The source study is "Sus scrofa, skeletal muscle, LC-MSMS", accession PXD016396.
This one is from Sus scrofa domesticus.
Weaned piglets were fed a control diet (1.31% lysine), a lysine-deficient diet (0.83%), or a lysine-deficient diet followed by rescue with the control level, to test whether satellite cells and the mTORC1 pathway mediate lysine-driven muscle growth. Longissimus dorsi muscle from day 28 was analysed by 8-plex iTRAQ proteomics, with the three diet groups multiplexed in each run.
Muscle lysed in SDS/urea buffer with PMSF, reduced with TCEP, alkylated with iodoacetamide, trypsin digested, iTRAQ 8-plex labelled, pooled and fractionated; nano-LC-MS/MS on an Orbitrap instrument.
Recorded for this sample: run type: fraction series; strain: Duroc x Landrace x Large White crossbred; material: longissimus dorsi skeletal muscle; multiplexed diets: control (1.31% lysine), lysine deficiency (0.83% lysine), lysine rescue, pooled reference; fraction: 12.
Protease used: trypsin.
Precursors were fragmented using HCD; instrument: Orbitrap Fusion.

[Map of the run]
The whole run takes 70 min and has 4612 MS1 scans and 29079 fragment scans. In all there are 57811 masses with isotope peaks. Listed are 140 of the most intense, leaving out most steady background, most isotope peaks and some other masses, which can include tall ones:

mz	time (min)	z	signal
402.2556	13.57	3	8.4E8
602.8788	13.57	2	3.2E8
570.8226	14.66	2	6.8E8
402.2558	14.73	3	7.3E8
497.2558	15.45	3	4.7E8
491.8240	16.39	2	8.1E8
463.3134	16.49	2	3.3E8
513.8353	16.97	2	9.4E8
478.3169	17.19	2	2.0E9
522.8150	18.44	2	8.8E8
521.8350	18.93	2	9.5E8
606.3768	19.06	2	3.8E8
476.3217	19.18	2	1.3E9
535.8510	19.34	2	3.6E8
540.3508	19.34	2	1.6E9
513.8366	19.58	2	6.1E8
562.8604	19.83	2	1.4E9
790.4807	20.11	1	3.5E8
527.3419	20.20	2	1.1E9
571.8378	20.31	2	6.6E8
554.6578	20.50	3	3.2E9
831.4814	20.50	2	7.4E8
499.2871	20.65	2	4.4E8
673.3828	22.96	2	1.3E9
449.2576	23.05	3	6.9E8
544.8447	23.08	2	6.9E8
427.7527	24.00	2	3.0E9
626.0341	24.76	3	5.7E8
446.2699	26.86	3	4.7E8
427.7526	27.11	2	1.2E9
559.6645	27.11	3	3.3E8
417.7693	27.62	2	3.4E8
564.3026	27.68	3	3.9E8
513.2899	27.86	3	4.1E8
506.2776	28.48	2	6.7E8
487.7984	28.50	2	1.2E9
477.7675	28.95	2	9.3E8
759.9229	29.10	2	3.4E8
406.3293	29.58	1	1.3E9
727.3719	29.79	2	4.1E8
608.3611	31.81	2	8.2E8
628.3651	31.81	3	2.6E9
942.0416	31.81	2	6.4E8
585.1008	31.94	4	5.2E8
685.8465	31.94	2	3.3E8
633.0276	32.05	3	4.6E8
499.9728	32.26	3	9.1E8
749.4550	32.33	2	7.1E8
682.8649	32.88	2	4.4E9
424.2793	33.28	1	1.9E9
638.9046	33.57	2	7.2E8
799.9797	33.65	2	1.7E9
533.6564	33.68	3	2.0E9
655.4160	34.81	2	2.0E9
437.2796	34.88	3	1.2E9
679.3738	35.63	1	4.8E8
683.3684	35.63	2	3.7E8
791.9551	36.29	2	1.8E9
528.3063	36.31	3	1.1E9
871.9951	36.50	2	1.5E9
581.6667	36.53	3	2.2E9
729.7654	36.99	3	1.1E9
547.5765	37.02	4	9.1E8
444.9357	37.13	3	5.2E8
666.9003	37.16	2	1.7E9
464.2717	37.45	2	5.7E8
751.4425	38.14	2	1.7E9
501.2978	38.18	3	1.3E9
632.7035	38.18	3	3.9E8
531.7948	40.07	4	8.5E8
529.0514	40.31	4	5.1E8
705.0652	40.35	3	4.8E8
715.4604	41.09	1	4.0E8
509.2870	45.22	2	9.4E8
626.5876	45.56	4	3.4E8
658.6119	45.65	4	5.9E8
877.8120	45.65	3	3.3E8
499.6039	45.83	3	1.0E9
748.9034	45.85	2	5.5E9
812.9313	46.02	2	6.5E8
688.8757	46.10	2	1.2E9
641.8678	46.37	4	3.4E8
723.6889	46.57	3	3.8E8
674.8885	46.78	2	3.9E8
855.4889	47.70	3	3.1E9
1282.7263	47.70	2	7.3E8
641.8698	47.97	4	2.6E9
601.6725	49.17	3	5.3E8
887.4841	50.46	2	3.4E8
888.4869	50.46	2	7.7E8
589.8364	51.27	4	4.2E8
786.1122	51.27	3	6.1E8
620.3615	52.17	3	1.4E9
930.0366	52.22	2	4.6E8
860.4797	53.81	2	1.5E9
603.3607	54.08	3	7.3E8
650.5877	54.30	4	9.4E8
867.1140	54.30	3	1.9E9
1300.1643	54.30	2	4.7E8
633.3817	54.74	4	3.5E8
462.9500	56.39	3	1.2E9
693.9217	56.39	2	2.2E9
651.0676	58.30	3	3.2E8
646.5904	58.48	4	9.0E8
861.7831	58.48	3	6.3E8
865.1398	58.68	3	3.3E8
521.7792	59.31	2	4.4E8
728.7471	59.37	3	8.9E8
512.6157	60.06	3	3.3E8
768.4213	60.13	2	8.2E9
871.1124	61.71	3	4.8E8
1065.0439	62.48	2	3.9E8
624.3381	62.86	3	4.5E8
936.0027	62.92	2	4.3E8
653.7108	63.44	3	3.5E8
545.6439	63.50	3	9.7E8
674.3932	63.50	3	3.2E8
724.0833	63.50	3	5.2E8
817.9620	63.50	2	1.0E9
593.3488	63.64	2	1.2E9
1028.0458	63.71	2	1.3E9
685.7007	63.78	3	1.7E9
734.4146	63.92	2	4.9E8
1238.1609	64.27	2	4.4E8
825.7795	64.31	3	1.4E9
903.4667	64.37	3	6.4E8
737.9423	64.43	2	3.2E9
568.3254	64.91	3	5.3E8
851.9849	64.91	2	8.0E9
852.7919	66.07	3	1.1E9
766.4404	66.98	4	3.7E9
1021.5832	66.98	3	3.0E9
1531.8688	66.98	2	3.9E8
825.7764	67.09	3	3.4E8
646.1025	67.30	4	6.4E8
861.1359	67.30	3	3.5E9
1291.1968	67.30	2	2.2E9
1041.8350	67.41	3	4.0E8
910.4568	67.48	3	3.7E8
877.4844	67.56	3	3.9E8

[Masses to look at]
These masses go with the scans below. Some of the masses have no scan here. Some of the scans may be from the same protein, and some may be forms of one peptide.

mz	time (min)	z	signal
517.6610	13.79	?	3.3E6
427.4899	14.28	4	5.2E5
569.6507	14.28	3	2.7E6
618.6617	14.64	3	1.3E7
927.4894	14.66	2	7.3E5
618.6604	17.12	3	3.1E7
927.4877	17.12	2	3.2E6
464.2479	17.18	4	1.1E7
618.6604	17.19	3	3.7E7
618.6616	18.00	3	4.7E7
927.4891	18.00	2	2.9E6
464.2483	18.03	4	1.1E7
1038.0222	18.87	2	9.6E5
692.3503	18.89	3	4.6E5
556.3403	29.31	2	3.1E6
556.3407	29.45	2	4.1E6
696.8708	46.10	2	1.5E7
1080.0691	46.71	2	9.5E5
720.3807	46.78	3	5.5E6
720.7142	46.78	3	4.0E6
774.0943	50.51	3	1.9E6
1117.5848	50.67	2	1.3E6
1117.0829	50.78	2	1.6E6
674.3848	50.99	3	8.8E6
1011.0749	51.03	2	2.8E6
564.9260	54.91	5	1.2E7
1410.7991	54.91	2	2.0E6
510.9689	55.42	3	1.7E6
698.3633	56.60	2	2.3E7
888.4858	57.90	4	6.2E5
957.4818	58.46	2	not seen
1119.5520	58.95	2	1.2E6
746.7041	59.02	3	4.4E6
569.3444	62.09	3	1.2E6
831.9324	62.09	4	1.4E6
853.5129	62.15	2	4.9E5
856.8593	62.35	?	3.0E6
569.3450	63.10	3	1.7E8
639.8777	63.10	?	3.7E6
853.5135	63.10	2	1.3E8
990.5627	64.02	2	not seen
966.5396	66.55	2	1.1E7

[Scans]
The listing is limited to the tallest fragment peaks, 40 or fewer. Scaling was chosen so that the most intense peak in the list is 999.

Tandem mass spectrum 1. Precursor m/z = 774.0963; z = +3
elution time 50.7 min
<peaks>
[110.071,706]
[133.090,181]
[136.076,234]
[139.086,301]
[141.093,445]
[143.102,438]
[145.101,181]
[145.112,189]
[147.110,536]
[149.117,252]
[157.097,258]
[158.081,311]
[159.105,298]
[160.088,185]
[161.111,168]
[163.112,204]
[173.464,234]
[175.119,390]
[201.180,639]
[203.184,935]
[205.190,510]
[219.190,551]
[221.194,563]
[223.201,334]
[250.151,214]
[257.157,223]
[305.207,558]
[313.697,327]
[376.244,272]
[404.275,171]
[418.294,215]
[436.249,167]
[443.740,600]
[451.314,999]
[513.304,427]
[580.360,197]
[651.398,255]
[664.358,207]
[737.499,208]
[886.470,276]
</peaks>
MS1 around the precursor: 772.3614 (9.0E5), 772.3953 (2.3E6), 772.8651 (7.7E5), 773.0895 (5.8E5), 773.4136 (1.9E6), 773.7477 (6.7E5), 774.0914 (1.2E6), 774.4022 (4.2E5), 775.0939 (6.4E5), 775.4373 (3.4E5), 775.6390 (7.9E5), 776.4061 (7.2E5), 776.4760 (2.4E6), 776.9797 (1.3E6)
Proposed peptides:
  [+304.2054]-AHIMEIQLN[+0.9840]GGTVAEK[+304.2054] [60%]
Protein: Ribosomal protein L3 like (RPL3L, A0A4X1VYX5), if the peptide is right
Fragment assignments: 451.314 y1, 110.071 immonium H, 443.740 b5^2, 513.304 b2, 313.697 b3^2, 886.470 b5, 376.244 b1, 651.398 y3, 257.157 b2^2, 580.360 y2

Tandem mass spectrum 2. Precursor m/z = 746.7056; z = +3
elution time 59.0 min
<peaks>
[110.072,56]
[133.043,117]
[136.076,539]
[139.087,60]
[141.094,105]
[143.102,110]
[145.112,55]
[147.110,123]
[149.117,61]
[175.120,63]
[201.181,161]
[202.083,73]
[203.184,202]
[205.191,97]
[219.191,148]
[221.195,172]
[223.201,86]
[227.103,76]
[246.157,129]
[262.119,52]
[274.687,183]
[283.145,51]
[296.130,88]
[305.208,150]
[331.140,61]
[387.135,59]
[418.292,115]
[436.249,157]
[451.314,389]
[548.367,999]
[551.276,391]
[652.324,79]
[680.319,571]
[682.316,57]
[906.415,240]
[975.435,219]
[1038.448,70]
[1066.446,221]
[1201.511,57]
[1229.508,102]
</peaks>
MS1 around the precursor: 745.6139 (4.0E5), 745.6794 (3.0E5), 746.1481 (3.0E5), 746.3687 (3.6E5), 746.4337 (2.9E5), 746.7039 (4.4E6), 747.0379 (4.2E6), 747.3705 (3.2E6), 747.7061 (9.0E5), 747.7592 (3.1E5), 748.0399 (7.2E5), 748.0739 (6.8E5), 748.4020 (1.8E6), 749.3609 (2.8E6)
Proposed peptides:
  [+304.2054]-MDEPEC[+57.0215]YFNSLPK[+304.2054] [99%]
Protein: Kynurenine--oxoglutarate transaminase 3 (KYAT3, A0A8D1N135)
Fragment assignments: 548.367 y2, 680.319 b3, 136.076 immonium Y, 551.276 b2, 451.314 y1, 906.415 b5, 1066.446 b6, 274.687 y2^2, 436.249 b1, 133.043 immonium C(cam), 1229.508 b7, 652.324 a3, 227.103 EP internal, 202.083 NS internal, 1038.448 a6, 1201.511 a7, 262.119 FN internal

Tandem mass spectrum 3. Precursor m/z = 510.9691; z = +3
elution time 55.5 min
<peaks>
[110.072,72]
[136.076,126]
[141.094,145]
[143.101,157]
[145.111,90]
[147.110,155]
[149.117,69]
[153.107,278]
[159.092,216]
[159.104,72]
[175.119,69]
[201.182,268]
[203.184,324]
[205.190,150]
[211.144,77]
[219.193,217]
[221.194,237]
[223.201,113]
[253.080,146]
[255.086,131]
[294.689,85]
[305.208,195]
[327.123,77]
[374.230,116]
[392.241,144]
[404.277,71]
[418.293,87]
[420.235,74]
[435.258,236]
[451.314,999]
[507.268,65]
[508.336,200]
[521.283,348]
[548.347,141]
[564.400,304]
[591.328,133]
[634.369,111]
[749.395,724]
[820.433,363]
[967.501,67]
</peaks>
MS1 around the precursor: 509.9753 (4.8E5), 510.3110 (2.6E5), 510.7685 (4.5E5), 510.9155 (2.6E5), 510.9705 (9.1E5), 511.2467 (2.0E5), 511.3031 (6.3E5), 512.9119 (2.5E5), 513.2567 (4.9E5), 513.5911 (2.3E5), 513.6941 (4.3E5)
Proposed peptides:
  [+304.2054]-SELDAFLK[+304.2054] [99%]
Protein: Proteasome activator complex subunit 1 (PSME1, Q64L94)
Fragment assignments: 451.314 y1, 749.395 b4, 820.433 b5, 521.283 b2, 564.400 y2, 392.241 b1, 634.369 b3, 967.501 b6

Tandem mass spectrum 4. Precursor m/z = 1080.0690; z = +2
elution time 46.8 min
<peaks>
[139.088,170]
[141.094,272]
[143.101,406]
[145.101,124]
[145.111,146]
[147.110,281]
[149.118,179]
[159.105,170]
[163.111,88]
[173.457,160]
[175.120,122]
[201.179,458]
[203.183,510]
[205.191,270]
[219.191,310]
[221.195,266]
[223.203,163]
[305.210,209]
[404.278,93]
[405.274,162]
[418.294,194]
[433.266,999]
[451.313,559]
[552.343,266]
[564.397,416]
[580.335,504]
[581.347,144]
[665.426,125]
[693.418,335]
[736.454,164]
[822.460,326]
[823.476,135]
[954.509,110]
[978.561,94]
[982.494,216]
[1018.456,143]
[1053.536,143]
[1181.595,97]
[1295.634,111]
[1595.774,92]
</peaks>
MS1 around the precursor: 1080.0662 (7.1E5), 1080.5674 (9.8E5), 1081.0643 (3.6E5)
Proposed peptides:
  [+304.2054]-QFLEC[+57.0215]AQNQGDLK[+304.2054] [99%]
Protein: Coiled-coil-helix-coiled-coil-helix domain containing 2 (CHCHD2, A0A4X1SZD7)
Fragment assignments: 433.266 b1, 451.313 y1, 580.335 b2, 564.397 y2, 693.418 b3, 822.460 b4, 552.343 a2, 982.494 b5, 305.210 tag ion, 736.454 y4, 405.274 a1, 1053.536 b6, 665.426 a3, 1295.634 b8, 1181.595 b7, 978.561 y6, 1595.774 b11

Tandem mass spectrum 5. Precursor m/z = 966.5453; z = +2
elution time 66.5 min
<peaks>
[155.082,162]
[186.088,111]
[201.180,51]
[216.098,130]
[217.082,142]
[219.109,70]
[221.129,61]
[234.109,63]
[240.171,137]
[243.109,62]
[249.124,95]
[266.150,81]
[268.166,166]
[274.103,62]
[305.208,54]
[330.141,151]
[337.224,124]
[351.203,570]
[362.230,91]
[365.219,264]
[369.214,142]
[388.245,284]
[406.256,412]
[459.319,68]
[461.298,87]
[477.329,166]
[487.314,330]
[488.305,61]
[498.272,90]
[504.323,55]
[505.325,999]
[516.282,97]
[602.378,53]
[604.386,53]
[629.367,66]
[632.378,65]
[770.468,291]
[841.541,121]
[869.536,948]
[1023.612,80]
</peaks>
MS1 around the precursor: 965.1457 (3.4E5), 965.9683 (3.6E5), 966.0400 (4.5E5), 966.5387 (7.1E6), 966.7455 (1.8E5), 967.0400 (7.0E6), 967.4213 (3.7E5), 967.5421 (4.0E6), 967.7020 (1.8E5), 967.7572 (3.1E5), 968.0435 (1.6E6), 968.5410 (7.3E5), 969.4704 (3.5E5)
Proposed peptides:
  [+304.2054]-TVPPAVPGITFLSGGQS [80%]
Protein: Fructose-bisphosphate aldolase (ALDOA, A0A8D1HN75), if the peptide is right
Fragment assignments: 505.325 b2, 869.536 b6, 406.256 b1, 487.314 b2-H2O, 770.468 b5, 365.219 VPPA internal, 268.166 PAV internal, 477.329 a2, 155.082 PG internal, 330.141 y4-H2O, 369.214 PGIT internal, 217.082 y2-NH3, 216.098 y2-H2O, 841.541 a6, 186.088 GQ internal, 516.282 PGITF internal, 249.124 TF internal, 266.150 PPA internal, 1023.612 b8, 629.367 PGITFL internal, 234.109 y2, 243.109 GGQ internal, 274.103 y3-NH3, 221.129 TF-CO internal, 602.378 b3

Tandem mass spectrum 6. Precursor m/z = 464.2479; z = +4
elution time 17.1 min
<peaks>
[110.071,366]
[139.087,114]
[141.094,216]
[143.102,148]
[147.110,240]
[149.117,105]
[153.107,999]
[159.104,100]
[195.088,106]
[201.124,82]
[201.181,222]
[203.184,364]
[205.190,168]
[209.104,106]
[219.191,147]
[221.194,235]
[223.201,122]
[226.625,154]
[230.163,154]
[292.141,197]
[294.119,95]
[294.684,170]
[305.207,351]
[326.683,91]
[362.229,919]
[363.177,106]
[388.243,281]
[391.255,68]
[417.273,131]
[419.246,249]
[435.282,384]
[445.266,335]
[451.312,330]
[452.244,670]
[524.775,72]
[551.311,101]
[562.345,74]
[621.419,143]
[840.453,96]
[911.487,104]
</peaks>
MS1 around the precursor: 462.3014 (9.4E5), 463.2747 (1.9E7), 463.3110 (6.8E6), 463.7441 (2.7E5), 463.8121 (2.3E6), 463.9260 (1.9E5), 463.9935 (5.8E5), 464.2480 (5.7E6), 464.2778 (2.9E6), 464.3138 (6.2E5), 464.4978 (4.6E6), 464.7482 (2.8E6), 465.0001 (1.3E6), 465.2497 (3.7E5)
Proposed peptides:
  [+304.2054]-M[+15.9949]VTPGHAC[+57.0215]TQK[+304.2054] [99%]
Protein: Fructose-bisphosphate aldolase (ALDOA, A0A8D1HN75)
Fragment assignments: 452.244 b1, 110.071 immonium H, 305.207 tag ion, 451.312 y1, 911.487 y5, 551.311 b2, 840.453 y4, 562.345 y2-NH3, 524.775 y6^2

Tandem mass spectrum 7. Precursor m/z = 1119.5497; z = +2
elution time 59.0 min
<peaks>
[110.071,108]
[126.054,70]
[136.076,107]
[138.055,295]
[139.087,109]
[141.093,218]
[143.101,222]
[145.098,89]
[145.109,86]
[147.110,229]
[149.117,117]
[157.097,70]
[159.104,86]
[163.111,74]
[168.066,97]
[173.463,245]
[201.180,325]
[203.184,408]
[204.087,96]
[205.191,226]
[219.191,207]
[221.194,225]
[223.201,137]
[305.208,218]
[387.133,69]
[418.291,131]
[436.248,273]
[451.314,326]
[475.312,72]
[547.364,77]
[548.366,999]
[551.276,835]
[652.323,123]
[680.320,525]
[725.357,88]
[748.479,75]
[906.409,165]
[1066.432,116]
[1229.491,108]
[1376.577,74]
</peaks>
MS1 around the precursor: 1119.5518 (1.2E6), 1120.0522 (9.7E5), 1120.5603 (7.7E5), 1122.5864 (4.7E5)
The same neutral mass as scan 2, in a different charge state and at about the same time. Shared peaks include scan 2's b1, b2, b3, b5, b6, b7, y1 and y2.
Proposed peptides:
  [+304.2054]-MDEPEC[+57.0215]YFNSLPK[+304.2054] [99%]
Protein: Kynurenine--oxoglutarate transaminase 3 (KYAT3, A0A8D1N135)
Fragment assignments: 548.366 y2, 551.276 b2, 680.320 b3, 451.314 y1, 436.248 b1, 305.208 tag ion, 906.409 b5, 652.323 a3, 1066.432 b6, 1229.491 b7, 136.076 immonium Y, 748.479 y4, 1376.577 b8, 387.133 PEC[+57.0215] internal

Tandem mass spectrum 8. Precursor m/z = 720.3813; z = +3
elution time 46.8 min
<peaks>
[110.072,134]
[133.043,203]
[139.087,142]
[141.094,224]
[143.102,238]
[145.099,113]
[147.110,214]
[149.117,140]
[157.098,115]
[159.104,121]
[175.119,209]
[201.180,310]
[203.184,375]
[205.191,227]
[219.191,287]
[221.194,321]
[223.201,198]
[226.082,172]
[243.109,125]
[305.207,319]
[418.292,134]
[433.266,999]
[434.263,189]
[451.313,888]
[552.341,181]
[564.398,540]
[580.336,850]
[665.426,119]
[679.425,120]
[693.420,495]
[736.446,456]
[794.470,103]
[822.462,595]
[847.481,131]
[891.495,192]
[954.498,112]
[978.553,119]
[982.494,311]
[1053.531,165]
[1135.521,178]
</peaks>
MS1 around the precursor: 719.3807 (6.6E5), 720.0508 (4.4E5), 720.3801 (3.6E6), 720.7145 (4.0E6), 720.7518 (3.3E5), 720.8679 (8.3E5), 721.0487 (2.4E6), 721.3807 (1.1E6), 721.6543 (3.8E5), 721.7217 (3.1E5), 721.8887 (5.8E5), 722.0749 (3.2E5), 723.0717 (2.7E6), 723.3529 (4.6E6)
Same neutral mass as scan 4, in a different charge state and at about the same time. The peaks in common include scan 4's b3, b4, b5, b6, y1, y2, y4 and y6.
Proposed peptides:
  [+304.2054]-QFLEC[+57.0215]AQNQGDLK[+304.2054] [99%]
Protein: Coiled-coil-helix-coiled-coil-helix domain containing 2 (CHCHD2, A0A4X1SZD7)
Fragment assignments: 433.266 b1, 451.313 y1, 580.336 b2, 822.462 b4, 564.398 y2, 693.420 b3, 736.446 y4, 982.494 b5, 133.043 immonium C(cam), 552.341 a2, 1053.531 b6, 847.481 y5-NH3, 243.109 QN internal, 679.425 y3, 978.553 y6, 665.426 a3, 954.498 a5, 794.470 a4

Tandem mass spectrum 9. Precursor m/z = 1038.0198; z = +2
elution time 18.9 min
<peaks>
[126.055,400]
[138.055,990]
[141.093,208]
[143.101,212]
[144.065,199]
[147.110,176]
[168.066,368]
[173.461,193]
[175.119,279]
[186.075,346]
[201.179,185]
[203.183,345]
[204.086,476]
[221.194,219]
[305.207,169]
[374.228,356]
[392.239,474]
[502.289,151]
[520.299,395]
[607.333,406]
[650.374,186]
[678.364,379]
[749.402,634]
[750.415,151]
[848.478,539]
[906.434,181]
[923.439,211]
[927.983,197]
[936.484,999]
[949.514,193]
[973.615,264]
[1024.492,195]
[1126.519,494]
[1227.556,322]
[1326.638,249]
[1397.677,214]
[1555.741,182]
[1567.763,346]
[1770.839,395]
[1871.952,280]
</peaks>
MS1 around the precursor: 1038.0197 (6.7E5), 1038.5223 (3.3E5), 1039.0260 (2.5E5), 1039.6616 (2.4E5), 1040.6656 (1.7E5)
Proposed peptides:
  [+304.2054]-SQSAAVTPSSTTSSTR and O-linked sugar of composition HexNAc1 (+203.079 Da), position not fixed by the fragments [90%]
Protein: Proteasomal ubiquitin receptor ADRM1 (ADRM1, A0A0B8S0C3)
Fragment assignments: 936.484 Y0^2, 138.055 HexNAc fragment oxonium, 749.402 b5, 848.478 b6, 204.086 HexNAc oxonium, 392.239 b1, 607.333 b3, 520.299 b2, 678.364 b4, 168.066 HexNAc-2H2O oxonium, 186.075 HexNAc-H2O oxonium, 1871.952 Y0, 175.119 y1, 923.439 y9, 144.065 HexNAc fragment oxonium, 1024.492 y10, 949.514 b7, 650.374 a4, 502.289 b2-H2O

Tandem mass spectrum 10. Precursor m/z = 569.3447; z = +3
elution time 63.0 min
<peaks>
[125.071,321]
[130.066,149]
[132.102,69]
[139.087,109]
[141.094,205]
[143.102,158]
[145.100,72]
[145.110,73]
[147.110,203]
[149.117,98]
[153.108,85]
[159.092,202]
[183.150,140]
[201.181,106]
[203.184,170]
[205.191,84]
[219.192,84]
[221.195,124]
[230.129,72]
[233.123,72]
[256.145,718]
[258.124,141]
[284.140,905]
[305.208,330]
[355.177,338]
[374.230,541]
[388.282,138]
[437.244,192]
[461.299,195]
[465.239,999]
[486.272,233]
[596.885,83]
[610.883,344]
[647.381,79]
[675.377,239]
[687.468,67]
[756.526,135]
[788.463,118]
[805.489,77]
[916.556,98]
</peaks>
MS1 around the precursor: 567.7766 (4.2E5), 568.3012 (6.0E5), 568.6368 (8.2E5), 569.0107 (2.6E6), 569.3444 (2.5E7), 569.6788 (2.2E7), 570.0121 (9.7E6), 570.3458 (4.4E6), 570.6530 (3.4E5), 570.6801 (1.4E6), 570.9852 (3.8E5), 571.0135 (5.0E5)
Proposed peptides:
  [+304.2054]-C[+57.0215]PLLK[+304.2054]PWAL [98%]
Protein: Fructose-bisphosphate aldolase (ALDOA, A0A8D1HN75)
Fragment assignments: 465.239 b1, 610.883 b5^2, 355.177 PWA internal, 675.377 b3, 486.272 y4, 159.092 immonium W, 437.244 a1, 756.526 PLLK[+304.2054] internal, 788.463 b4, 647.381 a3, 132.102 y1

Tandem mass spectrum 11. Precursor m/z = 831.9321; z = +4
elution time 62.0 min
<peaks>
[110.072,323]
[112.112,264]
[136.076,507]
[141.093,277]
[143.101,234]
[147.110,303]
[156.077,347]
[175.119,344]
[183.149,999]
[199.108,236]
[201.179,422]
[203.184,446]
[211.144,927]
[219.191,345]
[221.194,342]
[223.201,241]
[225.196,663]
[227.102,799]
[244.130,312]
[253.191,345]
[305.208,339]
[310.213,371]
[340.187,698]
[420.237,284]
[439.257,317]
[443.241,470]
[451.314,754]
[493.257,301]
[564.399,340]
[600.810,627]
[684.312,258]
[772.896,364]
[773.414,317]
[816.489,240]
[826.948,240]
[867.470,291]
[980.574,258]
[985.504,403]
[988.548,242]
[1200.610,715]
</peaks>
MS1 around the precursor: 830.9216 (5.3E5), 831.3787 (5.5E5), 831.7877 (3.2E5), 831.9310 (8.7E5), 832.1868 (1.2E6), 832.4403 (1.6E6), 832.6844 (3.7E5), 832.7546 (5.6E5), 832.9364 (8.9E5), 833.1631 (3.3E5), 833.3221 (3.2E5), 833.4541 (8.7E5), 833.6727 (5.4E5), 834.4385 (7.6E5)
Proposed peptides:
  YASIC[+57.0215]QQNGIVPIVEPEILPDGDHDLK[+304.2054] [60%]
Protein: Fructose-bisphosphate aldolase (ALDOA, A0A8D1HN75), if the peptide is right
Fragment assignments: 451.314 y1, 1200.610 y8, 340.187 PEI internal, 600.810 y8^2, 136.076 immonium Y, 310.213 IVP internal, 564.399 y2, 110.072 immonium H, 439.257 PIVE internal, 988.548 y6, 826.948 y12^2, 816.489 y4

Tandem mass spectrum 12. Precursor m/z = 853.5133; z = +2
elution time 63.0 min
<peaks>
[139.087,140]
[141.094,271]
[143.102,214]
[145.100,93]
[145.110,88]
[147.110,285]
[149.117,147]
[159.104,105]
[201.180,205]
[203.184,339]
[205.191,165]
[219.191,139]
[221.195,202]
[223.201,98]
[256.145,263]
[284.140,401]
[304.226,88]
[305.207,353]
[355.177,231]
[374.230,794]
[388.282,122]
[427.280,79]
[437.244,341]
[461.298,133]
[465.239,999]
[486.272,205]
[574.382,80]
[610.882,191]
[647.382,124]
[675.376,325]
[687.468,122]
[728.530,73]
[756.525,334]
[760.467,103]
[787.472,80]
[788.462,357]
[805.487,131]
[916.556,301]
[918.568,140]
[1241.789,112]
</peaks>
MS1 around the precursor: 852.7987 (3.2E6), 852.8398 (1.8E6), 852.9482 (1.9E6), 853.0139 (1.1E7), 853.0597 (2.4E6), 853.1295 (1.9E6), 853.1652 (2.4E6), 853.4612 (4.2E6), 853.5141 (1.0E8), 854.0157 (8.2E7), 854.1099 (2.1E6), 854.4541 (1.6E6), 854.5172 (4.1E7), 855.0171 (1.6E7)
The same neutral mass as scan 10, in a different charge state and at about the same time. Recurring here: that scan's b1, b3, b4, b5^2 and y4.
Proposed peptides:
  [+304.2054]-C[+57.0215]PLLK[+304.2054]PWAL [95%]
Protein: Fructose-bisphosphate aldolase (ALDOA, A0A8D1HN75)
Fragment assignments: 465.239 b1, 788.462 b4, 437.244 a1, 756.525 PLLK[+304.2054] internal, 675.376 b3, 355.177 PWA internal, 486.272 y4, 610.882 b5^2, 918.568 y5, 647.382 a3, 1241.789 y8, 760.467 a4, 787.472 K[+304.2054]PWA internal

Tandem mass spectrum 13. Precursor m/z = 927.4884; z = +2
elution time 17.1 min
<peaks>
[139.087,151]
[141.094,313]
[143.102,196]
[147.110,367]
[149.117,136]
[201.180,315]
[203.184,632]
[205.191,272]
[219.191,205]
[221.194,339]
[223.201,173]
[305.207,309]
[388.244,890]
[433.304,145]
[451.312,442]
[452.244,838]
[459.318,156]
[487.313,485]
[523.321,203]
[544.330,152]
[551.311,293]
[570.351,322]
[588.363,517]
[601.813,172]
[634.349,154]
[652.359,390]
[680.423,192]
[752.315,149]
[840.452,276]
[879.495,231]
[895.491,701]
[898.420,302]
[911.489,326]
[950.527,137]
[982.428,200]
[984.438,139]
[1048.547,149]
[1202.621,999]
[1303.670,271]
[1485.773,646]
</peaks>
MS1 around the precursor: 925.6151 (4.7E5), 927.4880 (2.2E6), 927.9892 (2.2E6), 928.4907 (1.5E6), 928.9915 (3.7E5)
The same neutral mass as scan 6, at another charge and at about the same time. Recurring here: that scan's b1, b2, y1, y4 and y5.
Proposed peptides:
  [+304.2054]-M[+15.9949]VTPGHAC[+57.0215]TQK[+304.2054] [99%]
Protein: Fructose-bisphosphate aldolase (ALDOA, A0A8D1HN75)
Fragment assignments: 1202.621 y8, 452.244 b1, 895.491 precursor-CH4SO^2, 588.363 b3-CH4SO, 487.313 b2-CH4SO, 451.312 y1, 652.359 b3, 911.489 y5, 551.311 b2, 840.452 y4, 1303.670 y9, 879.495 b6-CH4SO, 523.321 a2, 680.423 y3, 601.813 y8^2, 634.349 b3-H2O, 1048.547 y6, 433.304 y1-H2O, 950.527 b7-CH4SO

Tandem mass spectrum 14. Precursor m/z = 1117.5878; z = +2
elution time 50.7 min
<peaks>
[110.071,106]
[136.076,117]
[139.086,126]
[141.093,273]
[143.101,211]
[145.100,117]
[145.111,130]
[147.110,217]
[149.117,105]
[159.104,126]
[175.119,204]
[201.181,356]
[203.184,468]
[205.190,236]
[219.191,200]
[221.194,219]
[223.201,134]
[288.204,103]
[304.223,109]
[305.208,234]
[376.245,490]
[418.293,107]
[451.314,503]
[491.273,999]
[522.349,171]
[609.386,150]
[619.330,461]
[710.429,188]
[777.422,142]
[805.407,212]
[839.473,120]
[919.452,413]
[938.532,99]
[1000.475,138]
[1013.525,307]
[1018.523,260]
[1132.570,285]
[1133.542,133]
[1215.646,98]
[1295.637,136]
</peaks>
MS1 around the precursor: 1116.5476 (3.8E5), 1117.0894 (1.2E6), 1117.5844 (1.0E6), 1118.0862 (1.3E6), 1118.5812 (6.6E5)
Proposed peptides:
  [+304.2054]-ADQWNVNYVETSAK[+304.2054] picked at isotope +1 [99%]
Protein: small monomeric GTPase (RALA, A0A8D0TBS4)
Fragment assignments: 491.273 b2, 451.314 y1, 376.245 b1, 619.330 b3, 919.452 b5, 1132.570 b7, 1018.523 b6, 305.208 tag ion, 805.407 b4, 710.429 y4, 522.349 y2, 609.386 y3, 1295.637 b8, 839.473 y5, 136.076 immonium Y, 938.532 y6, 1215.646 y8

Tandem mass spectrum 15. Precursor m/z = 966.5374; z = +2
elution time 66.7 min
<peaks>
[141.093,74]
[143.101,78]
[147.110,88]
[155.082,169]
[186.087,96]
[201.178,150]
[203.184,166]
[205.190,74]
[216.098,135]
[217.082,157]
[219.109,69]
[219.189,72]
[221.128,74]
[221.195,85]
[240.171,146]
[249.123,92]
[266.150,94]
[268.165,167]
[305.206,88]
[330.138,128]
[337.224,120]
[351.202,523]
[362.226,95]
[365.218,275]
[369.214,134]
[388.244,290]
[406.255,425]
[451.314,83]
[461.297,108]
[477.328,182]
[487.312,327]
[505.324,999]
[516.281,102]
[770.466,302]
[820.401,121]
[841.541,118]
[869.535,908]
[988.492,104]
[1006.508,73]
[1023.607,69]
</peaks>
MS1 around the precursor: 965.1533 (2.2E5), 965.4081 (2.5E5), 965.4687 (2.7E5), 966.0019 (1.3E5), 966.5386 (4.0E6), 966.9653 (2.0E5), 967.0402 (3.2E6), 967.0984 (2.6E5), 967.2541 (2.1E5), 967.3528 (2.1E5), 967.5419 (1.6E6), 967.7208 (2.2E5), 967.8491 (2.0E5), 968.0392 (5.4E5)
Proposed peptides:
  [+304.2054]-TVPPAVPGITFLSGGQS [80%]
Protein: Fructose-bisphosphate aldolase (ALDOA, A0A8D1HN75), if the peptide is right
Fragment assignments: 505.324 b2, 869.535 b6, 406.255 b1, 487.312 b2-H2O, 770.466 b5, 365.218 VPPA internal, 477.328 a2, 155.082 PG internal, 268.165 PAV internal, 217.082 y2-NH3, 216.098 y2-H2O, 369.214 PGIT internal, 330.138 y4-H2O, 841.541 a6, 516.281 PGITF internal, 186.087 GQ internal, 266.150 PPA internal, 249.123 TF internal, 221.128 TF-CO internal, 1023.607 b8

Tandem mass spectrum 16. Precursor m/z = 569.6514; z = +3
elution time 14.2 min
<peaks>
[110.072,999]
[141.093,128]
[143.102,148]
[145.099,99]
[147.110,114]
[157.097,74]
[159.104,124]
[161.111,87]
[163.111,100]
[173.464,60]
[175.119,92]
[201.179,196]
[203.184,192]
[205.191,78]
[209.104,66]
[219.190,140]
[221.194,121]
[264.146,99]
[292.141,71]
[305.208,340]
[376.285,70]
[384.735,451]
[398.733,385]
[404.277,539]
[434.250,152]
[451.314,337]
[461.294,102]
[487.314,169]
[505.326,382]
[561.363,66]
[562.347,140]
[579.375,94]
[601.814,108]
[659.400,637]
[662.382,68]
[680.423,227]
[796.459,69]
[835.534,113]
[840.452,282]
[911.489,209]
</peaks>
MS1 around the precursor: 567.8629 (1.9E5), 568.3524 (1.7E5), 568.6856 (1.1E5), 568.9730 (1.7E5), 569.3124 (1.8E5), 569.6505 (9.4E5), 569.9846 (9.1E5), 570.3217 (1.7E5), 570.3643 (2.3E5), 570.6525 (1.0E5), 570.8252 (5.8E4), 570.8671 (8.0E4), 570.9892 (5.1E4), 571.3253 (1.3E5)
Relative to scan 13, this peptide measures about 147.03 Da lighter. Shared peaks include that scan's y1, y3, y4, y5 and y8^2. Moved by the same mass: that scan's b2 to 404.277 (b1 here), b3 to 505.326 (b2 here).
Proposed peptides:
  [+304.2054]-VTPGHAC[+57.0215]TQK[+304.2054] [99%]
Protein: Fructose-bisphosphate aldolase (ALDOA, A0A8D1HN75)
Fragment assignments: 110.072 immonium H, 659.400 b4, 404.277 b1, 398.733 b5^2, 505.326 b2, 451.314 y1, 840.452 y4, 680.423 y3, 911.489 y5, 487.314 b2-H2O, 434.250 b6^2, 562.347 y2-NH3, 601.814 y8^2, 579.375 y2, 292.141 PGH internal, 376.285 a1, 796.459 b5, 209.104 HA internal, 561.363 y2-H2O

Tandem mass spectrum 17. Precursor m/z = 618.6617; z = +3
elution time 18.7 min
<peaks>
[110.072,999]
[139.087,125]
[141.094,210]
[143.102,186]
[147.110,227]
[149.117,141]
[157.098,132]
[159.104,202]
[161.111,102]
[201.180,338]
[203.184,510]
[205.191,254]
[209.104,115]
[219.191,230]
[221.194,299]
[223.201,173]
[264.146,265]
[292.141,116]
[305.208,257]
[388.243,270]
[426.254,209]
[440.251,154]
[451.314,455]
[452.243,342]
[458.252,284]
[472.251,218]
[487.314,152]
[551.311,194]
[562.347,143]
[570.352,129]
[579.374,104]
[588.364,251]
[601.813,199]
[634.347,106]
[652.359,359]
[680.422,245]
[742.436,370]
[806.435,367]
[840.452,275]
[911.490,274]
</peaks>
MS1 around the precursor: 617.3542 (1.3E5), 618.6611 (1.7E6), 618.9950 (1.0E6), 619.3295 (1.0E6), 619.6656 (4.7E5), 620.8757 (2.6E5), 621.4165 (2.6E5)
Same neutral mass as scan 6, in a different charge state, but 2 min later. The peaks in common include scan 6's b1, b2, y1, y4 and y5.
Proposed peptides:
  [+304.2054]-M[+15.9949]VTPGHAC[+57.0215]TQK[+304.2054] [99%]
Protein: Fructose-bisphosphate aldolase (ALDOA, A0A8D1HN75)
Fragment assignments: 110.072 immonium H, 451.314 y1, 742.436 b5-CH4SO, 806.435 b5, 652.359 b3, 452.243 b1, 840.452 y4, 911.490 y5, 588.364 b3-CH4SO, 680.422 y3, 472.251 b6^2, 601.813 y8^2, 551.311 b2, 487.314 b2-CH4SO, 562.347 y2-NH3, 292.141 PGH internal, 209.104 HA internal, 634.347 b3-H2O, 579.374 y2

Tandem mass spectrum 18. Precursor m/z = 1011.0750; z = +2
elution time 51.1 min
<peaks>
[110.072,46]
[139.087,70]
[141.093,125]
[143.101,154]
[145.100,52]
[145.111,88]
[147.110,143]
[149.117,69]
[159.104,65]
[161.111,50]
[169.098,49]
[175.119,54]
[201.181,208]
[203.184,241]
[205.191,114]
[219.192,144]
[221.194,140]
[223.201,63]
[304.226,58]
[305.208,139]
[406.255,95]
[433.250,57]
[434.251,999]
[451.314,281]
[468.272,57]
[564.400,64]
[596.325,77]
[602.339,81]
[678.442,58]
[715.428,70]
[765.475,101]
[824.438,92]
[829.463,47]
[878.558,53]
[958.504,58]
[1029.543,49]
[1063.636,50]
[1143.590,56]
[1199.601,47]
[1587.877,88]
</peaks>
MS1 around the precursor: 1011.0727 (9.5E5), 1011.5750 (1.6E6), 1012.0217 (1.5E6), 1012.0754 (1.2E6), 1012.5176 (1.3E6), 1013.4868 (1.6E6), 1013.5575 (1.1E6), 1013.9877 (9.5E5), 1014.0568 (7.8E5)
Proposed peptides:
  [+304.2054]-EPALNEANLSNLK[+304.2054] [99%]
Protein: Proteasome activator complex subunit 1 (PSME1, Q64L94)
Fragment assignments: 434.251 b1, 451.314 y1, 765.475 y4, 406.255 a1, 1587.877 y12, 602.339 b3, 715.428 b4, 564.400 y2, 958.504 b6, 678.442 y3, 1143.590 b8, 878.558 y5, 1063.636 y7, 169.098 PA internal, 1029.543 b7, 829.463 b5

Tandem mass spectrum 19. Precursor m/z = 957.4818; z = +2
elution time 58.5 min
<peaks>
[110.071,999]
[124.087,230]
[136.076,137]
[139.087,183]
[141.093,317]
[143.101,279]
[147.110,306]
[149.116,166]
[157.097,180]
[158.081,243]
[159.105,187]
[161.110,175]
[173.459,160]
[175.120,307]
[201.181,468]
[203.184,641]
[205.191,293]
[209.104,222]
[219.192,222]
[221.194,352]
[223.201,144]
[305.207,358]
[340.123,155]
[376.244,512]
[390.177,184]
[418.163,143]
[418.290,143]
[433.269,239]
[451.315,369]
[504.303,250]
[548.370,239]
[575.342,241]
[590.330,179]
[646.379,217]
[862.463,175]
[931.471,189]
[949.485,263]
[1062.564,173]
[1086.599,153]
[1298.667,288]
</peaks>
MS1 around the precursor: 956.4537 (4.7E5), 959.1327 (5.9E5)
Proposed peptides:
  [+304.2054]-AGAAASESLFISNHAY picked at isotope +1 [60%]
  [+304.2054]-AGAAASESLFISN[+0.9840]HAY [30%]
Either deamidation, or the instrument picked a heavier isotope.
Protein: Fructose-bisphosphate aldolase (ALDOA, A0A8D1HN75)
Fragment assignments (first sequence): 110.071 immonium H, 376.244 b1, 949.485 b8, 504.303 b3, 575.342 b4, 433.269 b2, 646.379 b5, 931.471 b8-H2O, 390.177 y3, 862.463 b7, 1062.564 b9, 136.076 immonium Y

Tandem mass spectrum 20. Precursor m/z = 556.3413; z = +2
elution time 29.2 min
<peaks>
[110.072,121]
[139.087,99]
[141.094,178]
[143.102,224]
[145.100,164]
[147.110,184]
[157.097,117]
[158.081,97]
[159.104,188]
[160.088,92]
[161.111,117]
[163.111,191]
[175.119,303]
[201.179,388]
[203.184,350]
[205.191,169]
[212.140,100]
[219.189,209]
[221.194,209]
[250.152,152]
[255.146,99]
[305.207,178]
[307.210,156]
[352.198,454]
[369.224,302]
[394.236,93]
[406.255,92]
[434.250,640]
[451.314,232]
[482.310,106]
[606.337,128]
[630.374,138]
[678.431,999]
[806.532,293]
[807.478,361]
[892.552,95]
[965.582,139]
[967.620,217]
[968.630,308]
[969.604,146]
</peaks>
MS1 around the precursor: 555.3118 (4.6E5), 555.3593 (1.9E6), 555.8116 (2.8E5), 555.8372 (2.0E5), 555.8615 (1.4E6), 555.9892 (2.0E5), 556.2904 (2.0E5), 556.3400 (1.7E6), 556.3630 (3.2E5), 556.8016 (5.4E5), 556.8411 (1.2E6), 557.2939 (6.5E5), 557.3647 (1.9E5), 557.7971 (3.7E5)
Proposed peptides:
  [+304.2054]-EPVLPPR [90%]
Protein: NADH dehydrogenase [ubiquinone] 1 beta subcomplex subunit 6 (Q2EN80)
Fragment assignments: 678.431 y6, 434.250 b1, 352.198 y3-NH3, 175.119 y1, 369.224 y3, 630.374 b3, 482.310 y4, 255.146 y2-NH3, 406.255 a1

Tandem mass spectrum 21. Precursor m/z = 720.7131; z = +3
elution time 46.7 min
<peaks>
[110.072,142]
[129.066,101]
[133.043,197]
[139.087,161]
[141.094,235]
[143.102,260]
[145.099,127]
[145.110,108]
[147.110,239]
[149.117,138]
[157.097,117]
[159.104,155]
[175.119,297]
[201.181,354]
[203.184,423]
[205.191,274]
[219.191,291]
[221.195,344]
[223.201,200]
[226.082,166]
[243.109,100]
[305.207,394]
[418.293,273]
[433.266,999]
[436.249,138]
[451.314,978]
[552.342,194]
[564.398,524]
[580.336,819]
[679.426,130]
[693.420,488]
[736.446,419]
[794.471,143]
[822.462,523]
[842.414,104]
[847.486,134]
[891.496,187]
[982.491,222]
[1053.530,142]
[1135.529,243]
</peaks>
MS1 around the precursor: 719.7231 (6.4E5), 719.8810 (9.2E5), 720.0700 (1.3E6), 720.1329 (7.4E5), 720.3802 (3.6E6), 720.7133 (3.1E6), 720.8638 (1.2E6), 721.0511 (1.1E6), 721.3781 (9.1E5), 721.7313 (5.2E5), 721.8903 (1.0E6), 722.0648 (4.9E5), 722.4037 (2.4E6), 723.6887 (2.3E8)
Proposed peptides:
  [+304.2054]-QFLEC[+57.0215]AQNQGDLK[+304.2054] picked at isotope +1 [80%]
  [+304.2054]-QFLEC[+57.0215]AQN[+0.9840]QGDLK[+304.2054] [10%]
Either deamidation, or the instrument picked a heavier isotope.
Protein: Coiled-coil-helix-coiled-coil-helix domain containing 2 (CHCHD2, A0A4X1SZD7)
Fragment assignments (first sequence): 433.266 b1, 451.314 y1, 580.336 b2, 564.398 y2, 822.462 b4, 693.420 b3, 736.446 y4, 982.491 b5, 133.043 immonium C(cam), 552.342 a2, 794.471 a4, 1053.530 b6, 679.426 y3, 243.109 QN internal

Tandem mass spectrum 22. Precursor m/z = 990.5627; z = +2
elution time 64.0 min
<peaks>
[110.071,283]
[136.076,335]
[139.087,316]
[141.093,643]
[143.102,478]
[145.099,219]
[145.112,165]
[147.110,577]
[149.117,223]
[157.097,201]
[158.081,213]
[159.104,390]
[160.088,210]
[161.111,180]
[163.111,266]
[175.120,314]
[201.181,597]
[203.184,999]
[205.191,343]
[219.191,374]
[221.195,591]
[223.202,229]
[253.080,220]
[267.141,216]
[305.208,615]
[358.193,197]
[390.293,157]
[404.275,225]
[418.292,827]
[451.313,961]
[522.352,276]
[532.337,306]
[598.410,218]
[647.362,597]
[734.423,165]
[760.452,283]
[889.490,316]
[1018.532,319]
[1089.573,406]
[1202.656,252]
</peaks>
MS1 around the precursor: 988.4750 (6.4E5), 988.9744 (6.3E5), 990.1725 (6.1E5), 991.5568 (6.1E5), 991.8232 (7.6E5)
Proposed peptides:
  [+304.2054]-LNDLEEALQQAK[+304.2054] [99%]
Protein: Keratin, type II cytoskeletal 2 epidermal (KRT2, P35908, Homo sapiens) (or a close relative), a common contaminant
Fragment assignments: 451.313 y1, 418.292 b1, 647.362 b3, 1089.573 b7, 1018.532 b6, 889.490 b5, 532.337 b2, 760.452 b4, 522.352 y2, 1202.656 b8

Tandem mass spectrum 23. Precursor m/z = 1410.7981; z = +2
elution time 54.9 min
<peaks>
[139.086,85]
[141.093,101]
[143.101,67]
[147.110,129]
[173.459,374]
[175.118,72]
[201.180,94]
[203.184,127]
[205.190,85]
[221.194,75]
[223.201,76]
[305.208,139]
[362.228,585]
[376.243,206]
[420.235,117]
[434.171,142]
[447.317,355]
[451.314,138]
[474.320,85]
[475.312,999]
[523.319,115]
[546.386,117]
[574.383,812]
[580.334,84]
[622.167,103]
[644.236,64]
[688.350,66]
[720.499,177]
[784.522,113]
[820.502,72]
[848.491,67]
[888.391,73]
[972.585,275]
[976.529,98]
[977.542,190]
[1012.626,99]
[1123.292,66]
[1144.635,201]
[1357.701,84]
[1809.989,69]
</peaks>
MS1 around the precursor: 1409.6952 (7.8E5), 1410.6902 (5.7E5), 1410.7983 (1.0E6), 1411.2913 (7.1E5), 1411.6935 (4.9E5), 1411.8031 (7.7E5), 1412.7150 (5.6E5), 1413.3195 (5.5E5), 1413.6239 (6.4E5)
Proposed peptides:
  [+304.2054]-GIVPIVEPEILPDGDHDLK[+304.2054]R [90%]
Protein: Fructose-bisphosphate aldolase (ALDOA, A0A8D1HN75)
Fragment assignments: 475.312 b2, 574.383 b3, 362.228 b1, 447.317 a2, 972.585 y5, 1144.635 y7, 720.499 y3, 305.208 tag ion, 546.386 a3, 784.522 b5, 1012.626 b7, 175.118 y1

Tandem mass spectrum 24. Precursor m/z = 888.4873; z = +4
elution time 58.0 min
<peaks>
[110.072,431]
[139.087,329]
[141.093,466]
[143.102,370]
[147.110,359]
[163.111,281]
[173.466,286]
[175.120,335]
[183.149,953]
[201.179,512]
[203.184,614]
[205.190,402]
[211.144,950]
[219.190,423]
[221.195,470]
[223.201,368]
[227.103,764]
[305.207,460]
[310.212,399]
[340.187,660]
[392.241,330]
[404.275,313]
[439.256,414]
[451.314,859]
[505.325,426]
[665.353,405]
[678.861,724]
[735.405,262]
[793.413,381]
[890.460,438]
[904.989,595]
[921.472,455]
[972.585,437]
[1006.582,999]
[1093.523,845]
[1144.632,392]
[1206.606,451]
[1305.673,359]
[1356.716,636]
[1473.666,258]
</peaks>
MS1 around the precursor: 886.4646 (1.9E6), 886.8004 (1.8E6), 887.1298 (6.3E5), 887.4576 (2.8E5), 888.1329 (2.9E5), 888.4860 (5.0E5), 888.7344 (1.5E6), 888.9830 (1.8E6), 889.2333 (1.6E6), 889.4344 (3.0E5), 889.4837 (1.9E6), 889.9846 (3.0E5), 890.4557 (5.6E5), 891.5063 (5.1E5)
Relative to scan 23, the neutral mass is about 730.34 Da heavier. Recurring here: that scan's y1, y5 and y7.
Proposed peptides:
  [+304.2054]-SIC[+57.0215]QQNGIVPIVEPEILPDGDHDLK[+304.2054]R [90%]
Protein: Fructose-bisphosphate aldolase (ALDOA, A0A8D1HN75)
Fragment assignments: 678.861 y9^2, 340.187 PEI internal, 1356.716 y9, 904.989 y13^2, 921.472 b5, 972.585 y5, 110.072 immonium H, 505.325 b2, 439.256 PIVE internal, 665.353 b3, 310.212 IVP internal, 1144.632 y7, 793.413 b4, 175.120 y1, 392.241 b1, 735.405 y10^2

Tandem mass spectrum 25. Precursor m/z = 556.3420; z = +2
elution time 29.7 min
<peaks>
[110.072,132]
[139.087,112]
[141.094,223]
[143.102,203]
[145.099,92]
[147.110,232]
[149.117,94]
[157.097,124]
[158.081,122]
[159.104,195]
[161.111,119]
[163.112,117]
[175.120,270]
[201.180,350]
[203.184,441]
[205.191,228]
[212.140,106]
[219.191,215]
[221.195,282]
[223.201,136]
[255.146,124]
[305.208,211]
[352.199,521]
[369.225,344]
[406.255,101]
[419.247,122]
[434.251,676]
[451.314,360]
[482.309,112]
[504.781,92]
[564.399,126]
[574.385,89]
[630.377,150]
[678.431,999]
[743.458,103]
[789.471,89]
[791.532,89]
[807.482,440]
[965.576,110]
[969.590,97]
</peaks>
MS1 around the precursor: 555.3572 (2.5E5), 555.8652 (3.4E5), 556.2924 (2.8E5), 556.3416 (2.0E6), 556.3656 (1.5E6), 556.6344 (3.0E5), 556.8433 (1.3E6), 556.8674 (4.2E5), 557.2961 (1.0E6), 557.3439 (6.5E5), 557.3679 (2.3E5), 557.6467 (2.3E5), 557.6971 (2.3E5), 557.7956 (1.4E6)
Same precursor as scan 20 and at about the same time. Shared peaks include that scan's b3, y1, y3, y4 and y6.
Proposed peptides:
  [+304.2054]-EPVLPPR [95%]
Protein: NADH dehydrogenase [ubiquinone] 1 beta subcomplex subunit 6 (Q2EN80)
Fragment assignments: 678.431 y6, 352.199 y3-NH3, 369.225 y3, 175.120 y1, 630.377 b3, 255.146 y2-NH3, 482.309 y4, 743.458 b4

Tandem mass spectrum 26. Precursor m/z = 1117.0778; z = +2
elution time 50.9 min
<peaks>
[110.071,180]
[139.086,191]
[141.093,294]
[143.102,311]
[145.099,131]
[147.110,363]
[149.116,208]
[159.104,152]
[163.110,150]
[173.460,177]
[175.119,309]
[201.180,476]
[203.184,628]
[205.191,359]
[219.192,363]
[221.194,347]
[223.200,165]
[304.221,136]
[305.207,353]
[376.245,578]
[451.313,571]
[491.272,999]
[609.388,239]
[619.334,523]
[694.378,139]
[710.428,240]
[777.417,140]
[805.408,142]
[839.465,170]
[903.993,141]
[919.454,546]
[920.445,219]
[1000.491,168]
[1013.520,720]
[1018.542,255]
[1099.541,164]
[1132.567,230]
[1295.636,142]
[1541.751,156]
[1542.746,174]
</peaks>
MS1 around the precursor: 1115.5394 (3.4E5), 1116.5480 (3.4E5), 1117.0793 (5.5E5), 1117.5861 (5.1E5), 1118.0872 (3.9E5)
Proposed peptides:
  [+304.2054]-ADQWNVNYVETSAK[+304.2054] [99%]
Protein: small monomeric GTPase (RALA, A0A8D0TBS4)
Fragment assignments: 491.272 b2, 376.245 b1, 451.313 y1, 919.454 b5, 619.334 b3, 1018.542 b6, 710.428 y4, 609.388 y3, 1132.567 b7, 920.445 y13-H2O^2, 839.465 y5, 1000.491 b6-H2O, 805.408 b4, 1295.636 b8, 777.417 a4

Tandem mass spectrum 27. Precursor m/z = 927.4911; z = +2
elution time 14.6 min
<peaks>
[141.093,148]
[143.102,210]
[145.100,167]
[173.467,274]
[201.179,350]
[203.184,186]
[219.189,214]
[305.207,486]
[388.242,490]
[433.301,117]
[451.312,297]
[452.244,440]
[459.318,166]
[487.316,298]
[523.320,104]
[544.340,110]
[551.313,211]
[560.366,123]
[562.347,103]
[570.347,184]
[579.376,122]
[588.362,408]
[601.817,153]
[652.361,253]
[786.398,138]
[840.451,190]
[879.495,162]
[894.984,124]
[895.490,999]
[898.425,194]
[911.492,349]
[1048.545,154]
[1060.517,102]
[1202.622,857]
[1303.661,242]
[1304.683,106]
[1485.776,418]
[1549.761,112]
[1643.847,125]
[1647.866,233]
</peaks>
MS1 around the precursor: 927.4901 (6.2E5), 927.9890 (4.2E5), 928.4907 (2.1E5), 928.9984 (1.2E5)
The same neutral mass as scan 17, in a different charge state, but 4 min earlier. The peaks in common include that scan's b1, b2, b3, y1, y2, y4, y5 and y8^2.
Proposed peptides:
  [+304.2054]-M[+15.9949]VTPGHAC[+57.0215]TQK[+304.2054] [99%]
Protein: Fructose-bisphosphate aldolase (ALDOA, A0A8D1HN75)
Fragment assignments: 895.490 precursor-CH4SO^2, 1202.622 y8, 452.244 b1, 588.362 b3-CH4SO, 911.492 y5, 487.316 b2-CH4SO, 451.312 y1, 652.361 b3, 1303.661 y9, 551.313 b2, 840.451 y4, 879.495 b6-CH4SO, 1048.545 y6, 601.817 y8^2, 579.376 y2, 523.320 a2, 562.347 y2-NH3

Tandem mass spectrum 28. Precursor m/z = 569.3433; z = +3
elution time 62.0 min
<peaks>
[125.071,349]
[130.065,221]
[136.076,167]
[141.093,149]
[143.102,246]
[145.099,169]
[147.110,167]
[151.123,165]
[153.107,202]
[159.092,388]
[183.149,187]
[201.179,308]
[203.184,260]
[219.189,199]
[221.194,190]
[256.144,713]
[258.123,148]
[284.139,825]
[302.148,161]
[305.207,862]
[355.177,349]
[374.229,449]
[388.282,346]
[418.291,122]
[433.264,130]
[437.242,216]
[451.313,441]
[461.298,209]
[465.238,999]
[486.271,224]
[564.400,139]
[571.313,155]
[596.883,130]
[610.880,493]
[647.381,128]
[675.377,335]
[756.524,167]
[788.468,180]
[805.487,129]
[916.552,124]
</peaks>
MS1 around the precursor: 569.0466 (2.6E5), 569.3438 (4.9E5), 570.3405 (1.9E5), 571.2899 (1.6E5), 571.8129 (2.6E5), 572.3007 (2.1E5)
The same neutral mass as scan 12, at another charge. The peaks in common include that scan's b1, b3, b4, b5^2 and y4.
Proposed peptides:
  [+304.2054]-C[+57.0215]PLLK[+304.2054]PWAL [95%]
Protein: Fructose-bisphosphate aldolase (ALDOA, A0A8D1HN75)
Fragment assignments: 465.238 b1, 610.880 b5^2, 159.092 immonium W, 355.177 PWA internal, 675.377 b3, 486.271 y4, 437.242 a1, 788.468 b4, 756.524 PLLK[+304.2054] internal, 647.381 a3

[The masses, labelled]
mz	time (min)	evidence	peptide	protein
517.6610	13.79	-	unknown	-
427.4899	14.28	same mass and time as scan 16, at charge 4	[+304.2054]-VTPGHAC[+57.0215]TQK[+304.2054]	ALDOA
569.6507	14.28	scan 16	[+304.2054]-VTPGHAC[+57.0215]TQK[+304.2054]	ALDOA
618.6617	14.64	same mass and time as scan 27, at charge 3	[+304.2054]-M[+15.9949]VTPGHAC[+57.0215]TQK[+304.2054]	ALDOA
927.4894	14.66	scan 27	[+304.2054]-M[+15.9949]VTPGHAC[+57.0215]TQK[+304.2054]	ALDOA
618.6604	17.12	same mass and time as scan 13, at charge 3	[+304.2054]-M[+15.9949]VTPGHAC[+57.0215]TQK[+304.2054]	ALDOA
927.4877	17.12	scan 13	[+304.2054]-M[+15.9949]VTPGHAC[+57.0215]TQK[+304.2054]	ALDOA
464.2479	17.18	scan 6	[+304.2054]-M[+15.9949]VTPGHAC[+57.0215]TQK[+304.2054]	ALDOA
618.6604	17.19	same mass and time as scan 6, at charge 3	[+304.2054]-M[+15.9949]VTPGHAC[+57.0215]TQK[+304.2054]	ALDOA
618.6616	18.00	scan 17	[+304.2054]-M[+15.9949]VTPGHAC[+57.0215]TQK[+304.2054]	ALDOA
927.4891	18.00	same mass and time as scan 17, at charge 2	[+304.2054]-M[+15.9949]VTPGHAC[+57.0215]TQK[+304.2054]	ALDOA
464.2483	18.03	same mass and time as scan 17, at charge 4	[+304.2054]-M[+15.9949]VTPGHAC[+57.0215]TQK[+304.2054]	ALDOA
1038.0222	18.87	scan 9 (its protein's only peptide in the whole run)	[+304.2054]-SQSAAVTPSSTTSSTR with O-linked sugar of composition HexNAc1 (+203.079 Da); the site is not settled	ADRM1 (rests on one peptide)
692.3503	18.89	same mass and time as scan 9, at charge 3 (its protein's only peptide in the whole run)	[+304.2054]-SQSAAVTPSSTTSSTR, carrying O-linked sugar of composition HexNAc1 (+203.079 Da) at an undetermined site	ADRM1 (rests on one peptide)
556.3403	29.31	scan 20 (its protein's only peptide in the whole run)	[+304.2054]-EPVLPPR	NADH dehydrogenase [ubiquinone] 1 beta subcomplex subunit 6 (Q2EN80) (rests on one peptide)
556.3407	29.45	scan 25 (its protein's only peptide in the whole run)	[+304.2054]-EPVLPPR	NADH dehydrogenase [ubiquinone] 1 beta subcomplex subunit 6 (Q2EN80) (rests on one peptide)
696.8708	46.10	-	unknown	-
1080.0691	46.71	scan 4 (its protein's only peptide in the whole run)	[+304.2054]-QFLEC[+57.0215]AQNQGDLK[+304.2054]	CHCHD2 (rests on one peptide)
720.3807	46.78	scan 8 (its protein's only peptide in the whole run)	[+304.2054]-QFLEC[+57.0215]AQNQGDLK[+304.2054]	CHCHD2 (rests on one peptide)
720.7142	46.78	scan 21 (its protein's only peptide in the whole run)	[+304.2054]-QFLEC[+57.0215]AQNQGDLK[+304.2054] picked at isotope +1 (uncertain)	CHCHD2 (rests on one peptide)
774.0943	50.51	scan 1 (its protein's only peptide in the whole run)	[+304.2054]-AHIMEIQLN[+0.9840]GGTVAEK[+304.2054] (uncertain)	RPL3L, if the peptide is right (rests on one peptide)
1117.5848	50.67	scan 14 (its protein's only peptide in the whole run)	[+304.2054]-ADQWNVNYVETSAK[+304.2054] picked at isotope +1	RALA (rests on one peptide)
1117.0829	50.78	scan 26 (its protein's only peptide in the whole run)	[+304.2054]-ADQWNVNYVETSAK[+304.2054]	RALA (rests on one peptide)
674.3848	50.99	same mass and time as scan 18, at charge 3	[+304.2054]-EPALNEANLSNLK[+304.2054]	PSME1
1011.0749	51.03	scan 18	[+304.2054]-EPALNEANLSNLK[+304.2054]	PSME1
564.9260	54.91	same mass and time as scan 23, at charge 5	[+304.2054]-GIVPIVEPEILPDGDHDLK[+304.2054]R	ALDOA
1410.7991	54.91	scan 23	[+304.2054]-GIVPIVEPEILPDGDHDLK[+304.2054]R	ALDOA
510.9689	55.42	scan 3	[+304.2054]-SELDAFLK[+304.2054]	PSME1
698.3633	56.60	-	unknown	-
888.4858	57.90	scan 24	[+304.2054]-SIC[+57.0215]QQNGIVPIVEPEILPDGDHDLK[+304.2054]R	ALDOA
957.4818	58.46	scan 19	[+304.2054]-AGAAASESLFISNHAY picked at isotope +1 (uncertain)	ALDOA
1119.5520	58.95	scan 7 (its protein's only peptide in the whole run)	[+304.2054]-MDEPEC[+57.0215]YFNSLPK[+304.2054]	KYAT3 (rests on one peptide)
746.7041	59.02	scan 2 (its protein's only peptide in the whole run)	[+304.2054]-MDEPEC[+57.0215]YFNSLPK[+304.2054]	KYAT3 (rests on one peptide)
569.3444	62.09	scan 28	[+304.2054]-C[+57.0215]PLLK[+304.2054]PWAL	ALDOA
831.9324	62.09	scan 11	YASIC[+57.0215]QQNGIVPIVEPEILPDGDHDLK[+304.2054] (uncertain)	ALDOA, if the peptide is right
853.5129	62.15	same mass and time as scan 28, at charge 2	[+304.2054]-C[+57.0215]PLLK[+304.2054]PWAL	ALDOA
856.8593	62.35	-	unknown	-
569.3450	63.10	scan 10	[+304.2054]-C[+57.0215]PLLK[+304.2054]PWAL	ALDOA
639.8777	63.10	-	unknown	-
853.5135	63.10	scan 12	[+304.2054]-C[+57.0215]PLLK[+304.2054]PWAL	ALDOA
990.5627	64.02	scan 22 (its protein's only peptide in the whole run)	[+304.2054]-LNDLEEALQQAK[+304.2054]	KRT2 of Homo sapiens (or a close relative), a contaminant (rests on one peptide)
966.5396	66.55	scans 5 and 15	[+304.2054]-TVPPAVPGITFLSGGQS (uncertain)	ALDOA, if the peptide is right

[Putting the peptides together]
- Scans 3 and 18: 2 peptides of Proteasome activator complex subunit 1 (PSME1, Q64L94). These scans cover residues 38-58 of its 249 residues.
- Scans 6, 10, 12, 13, 16, 17, 19, 23, 24, 27 and 28: 6 peptides of Fructose-bisphosphate aldolase (ALDOA, A0A8D1HN75). These scans cover residues 348-373, 405-415, 462-470 and 521-536 of its 536 residues. Scans 5, 11 and 15 may belong here too.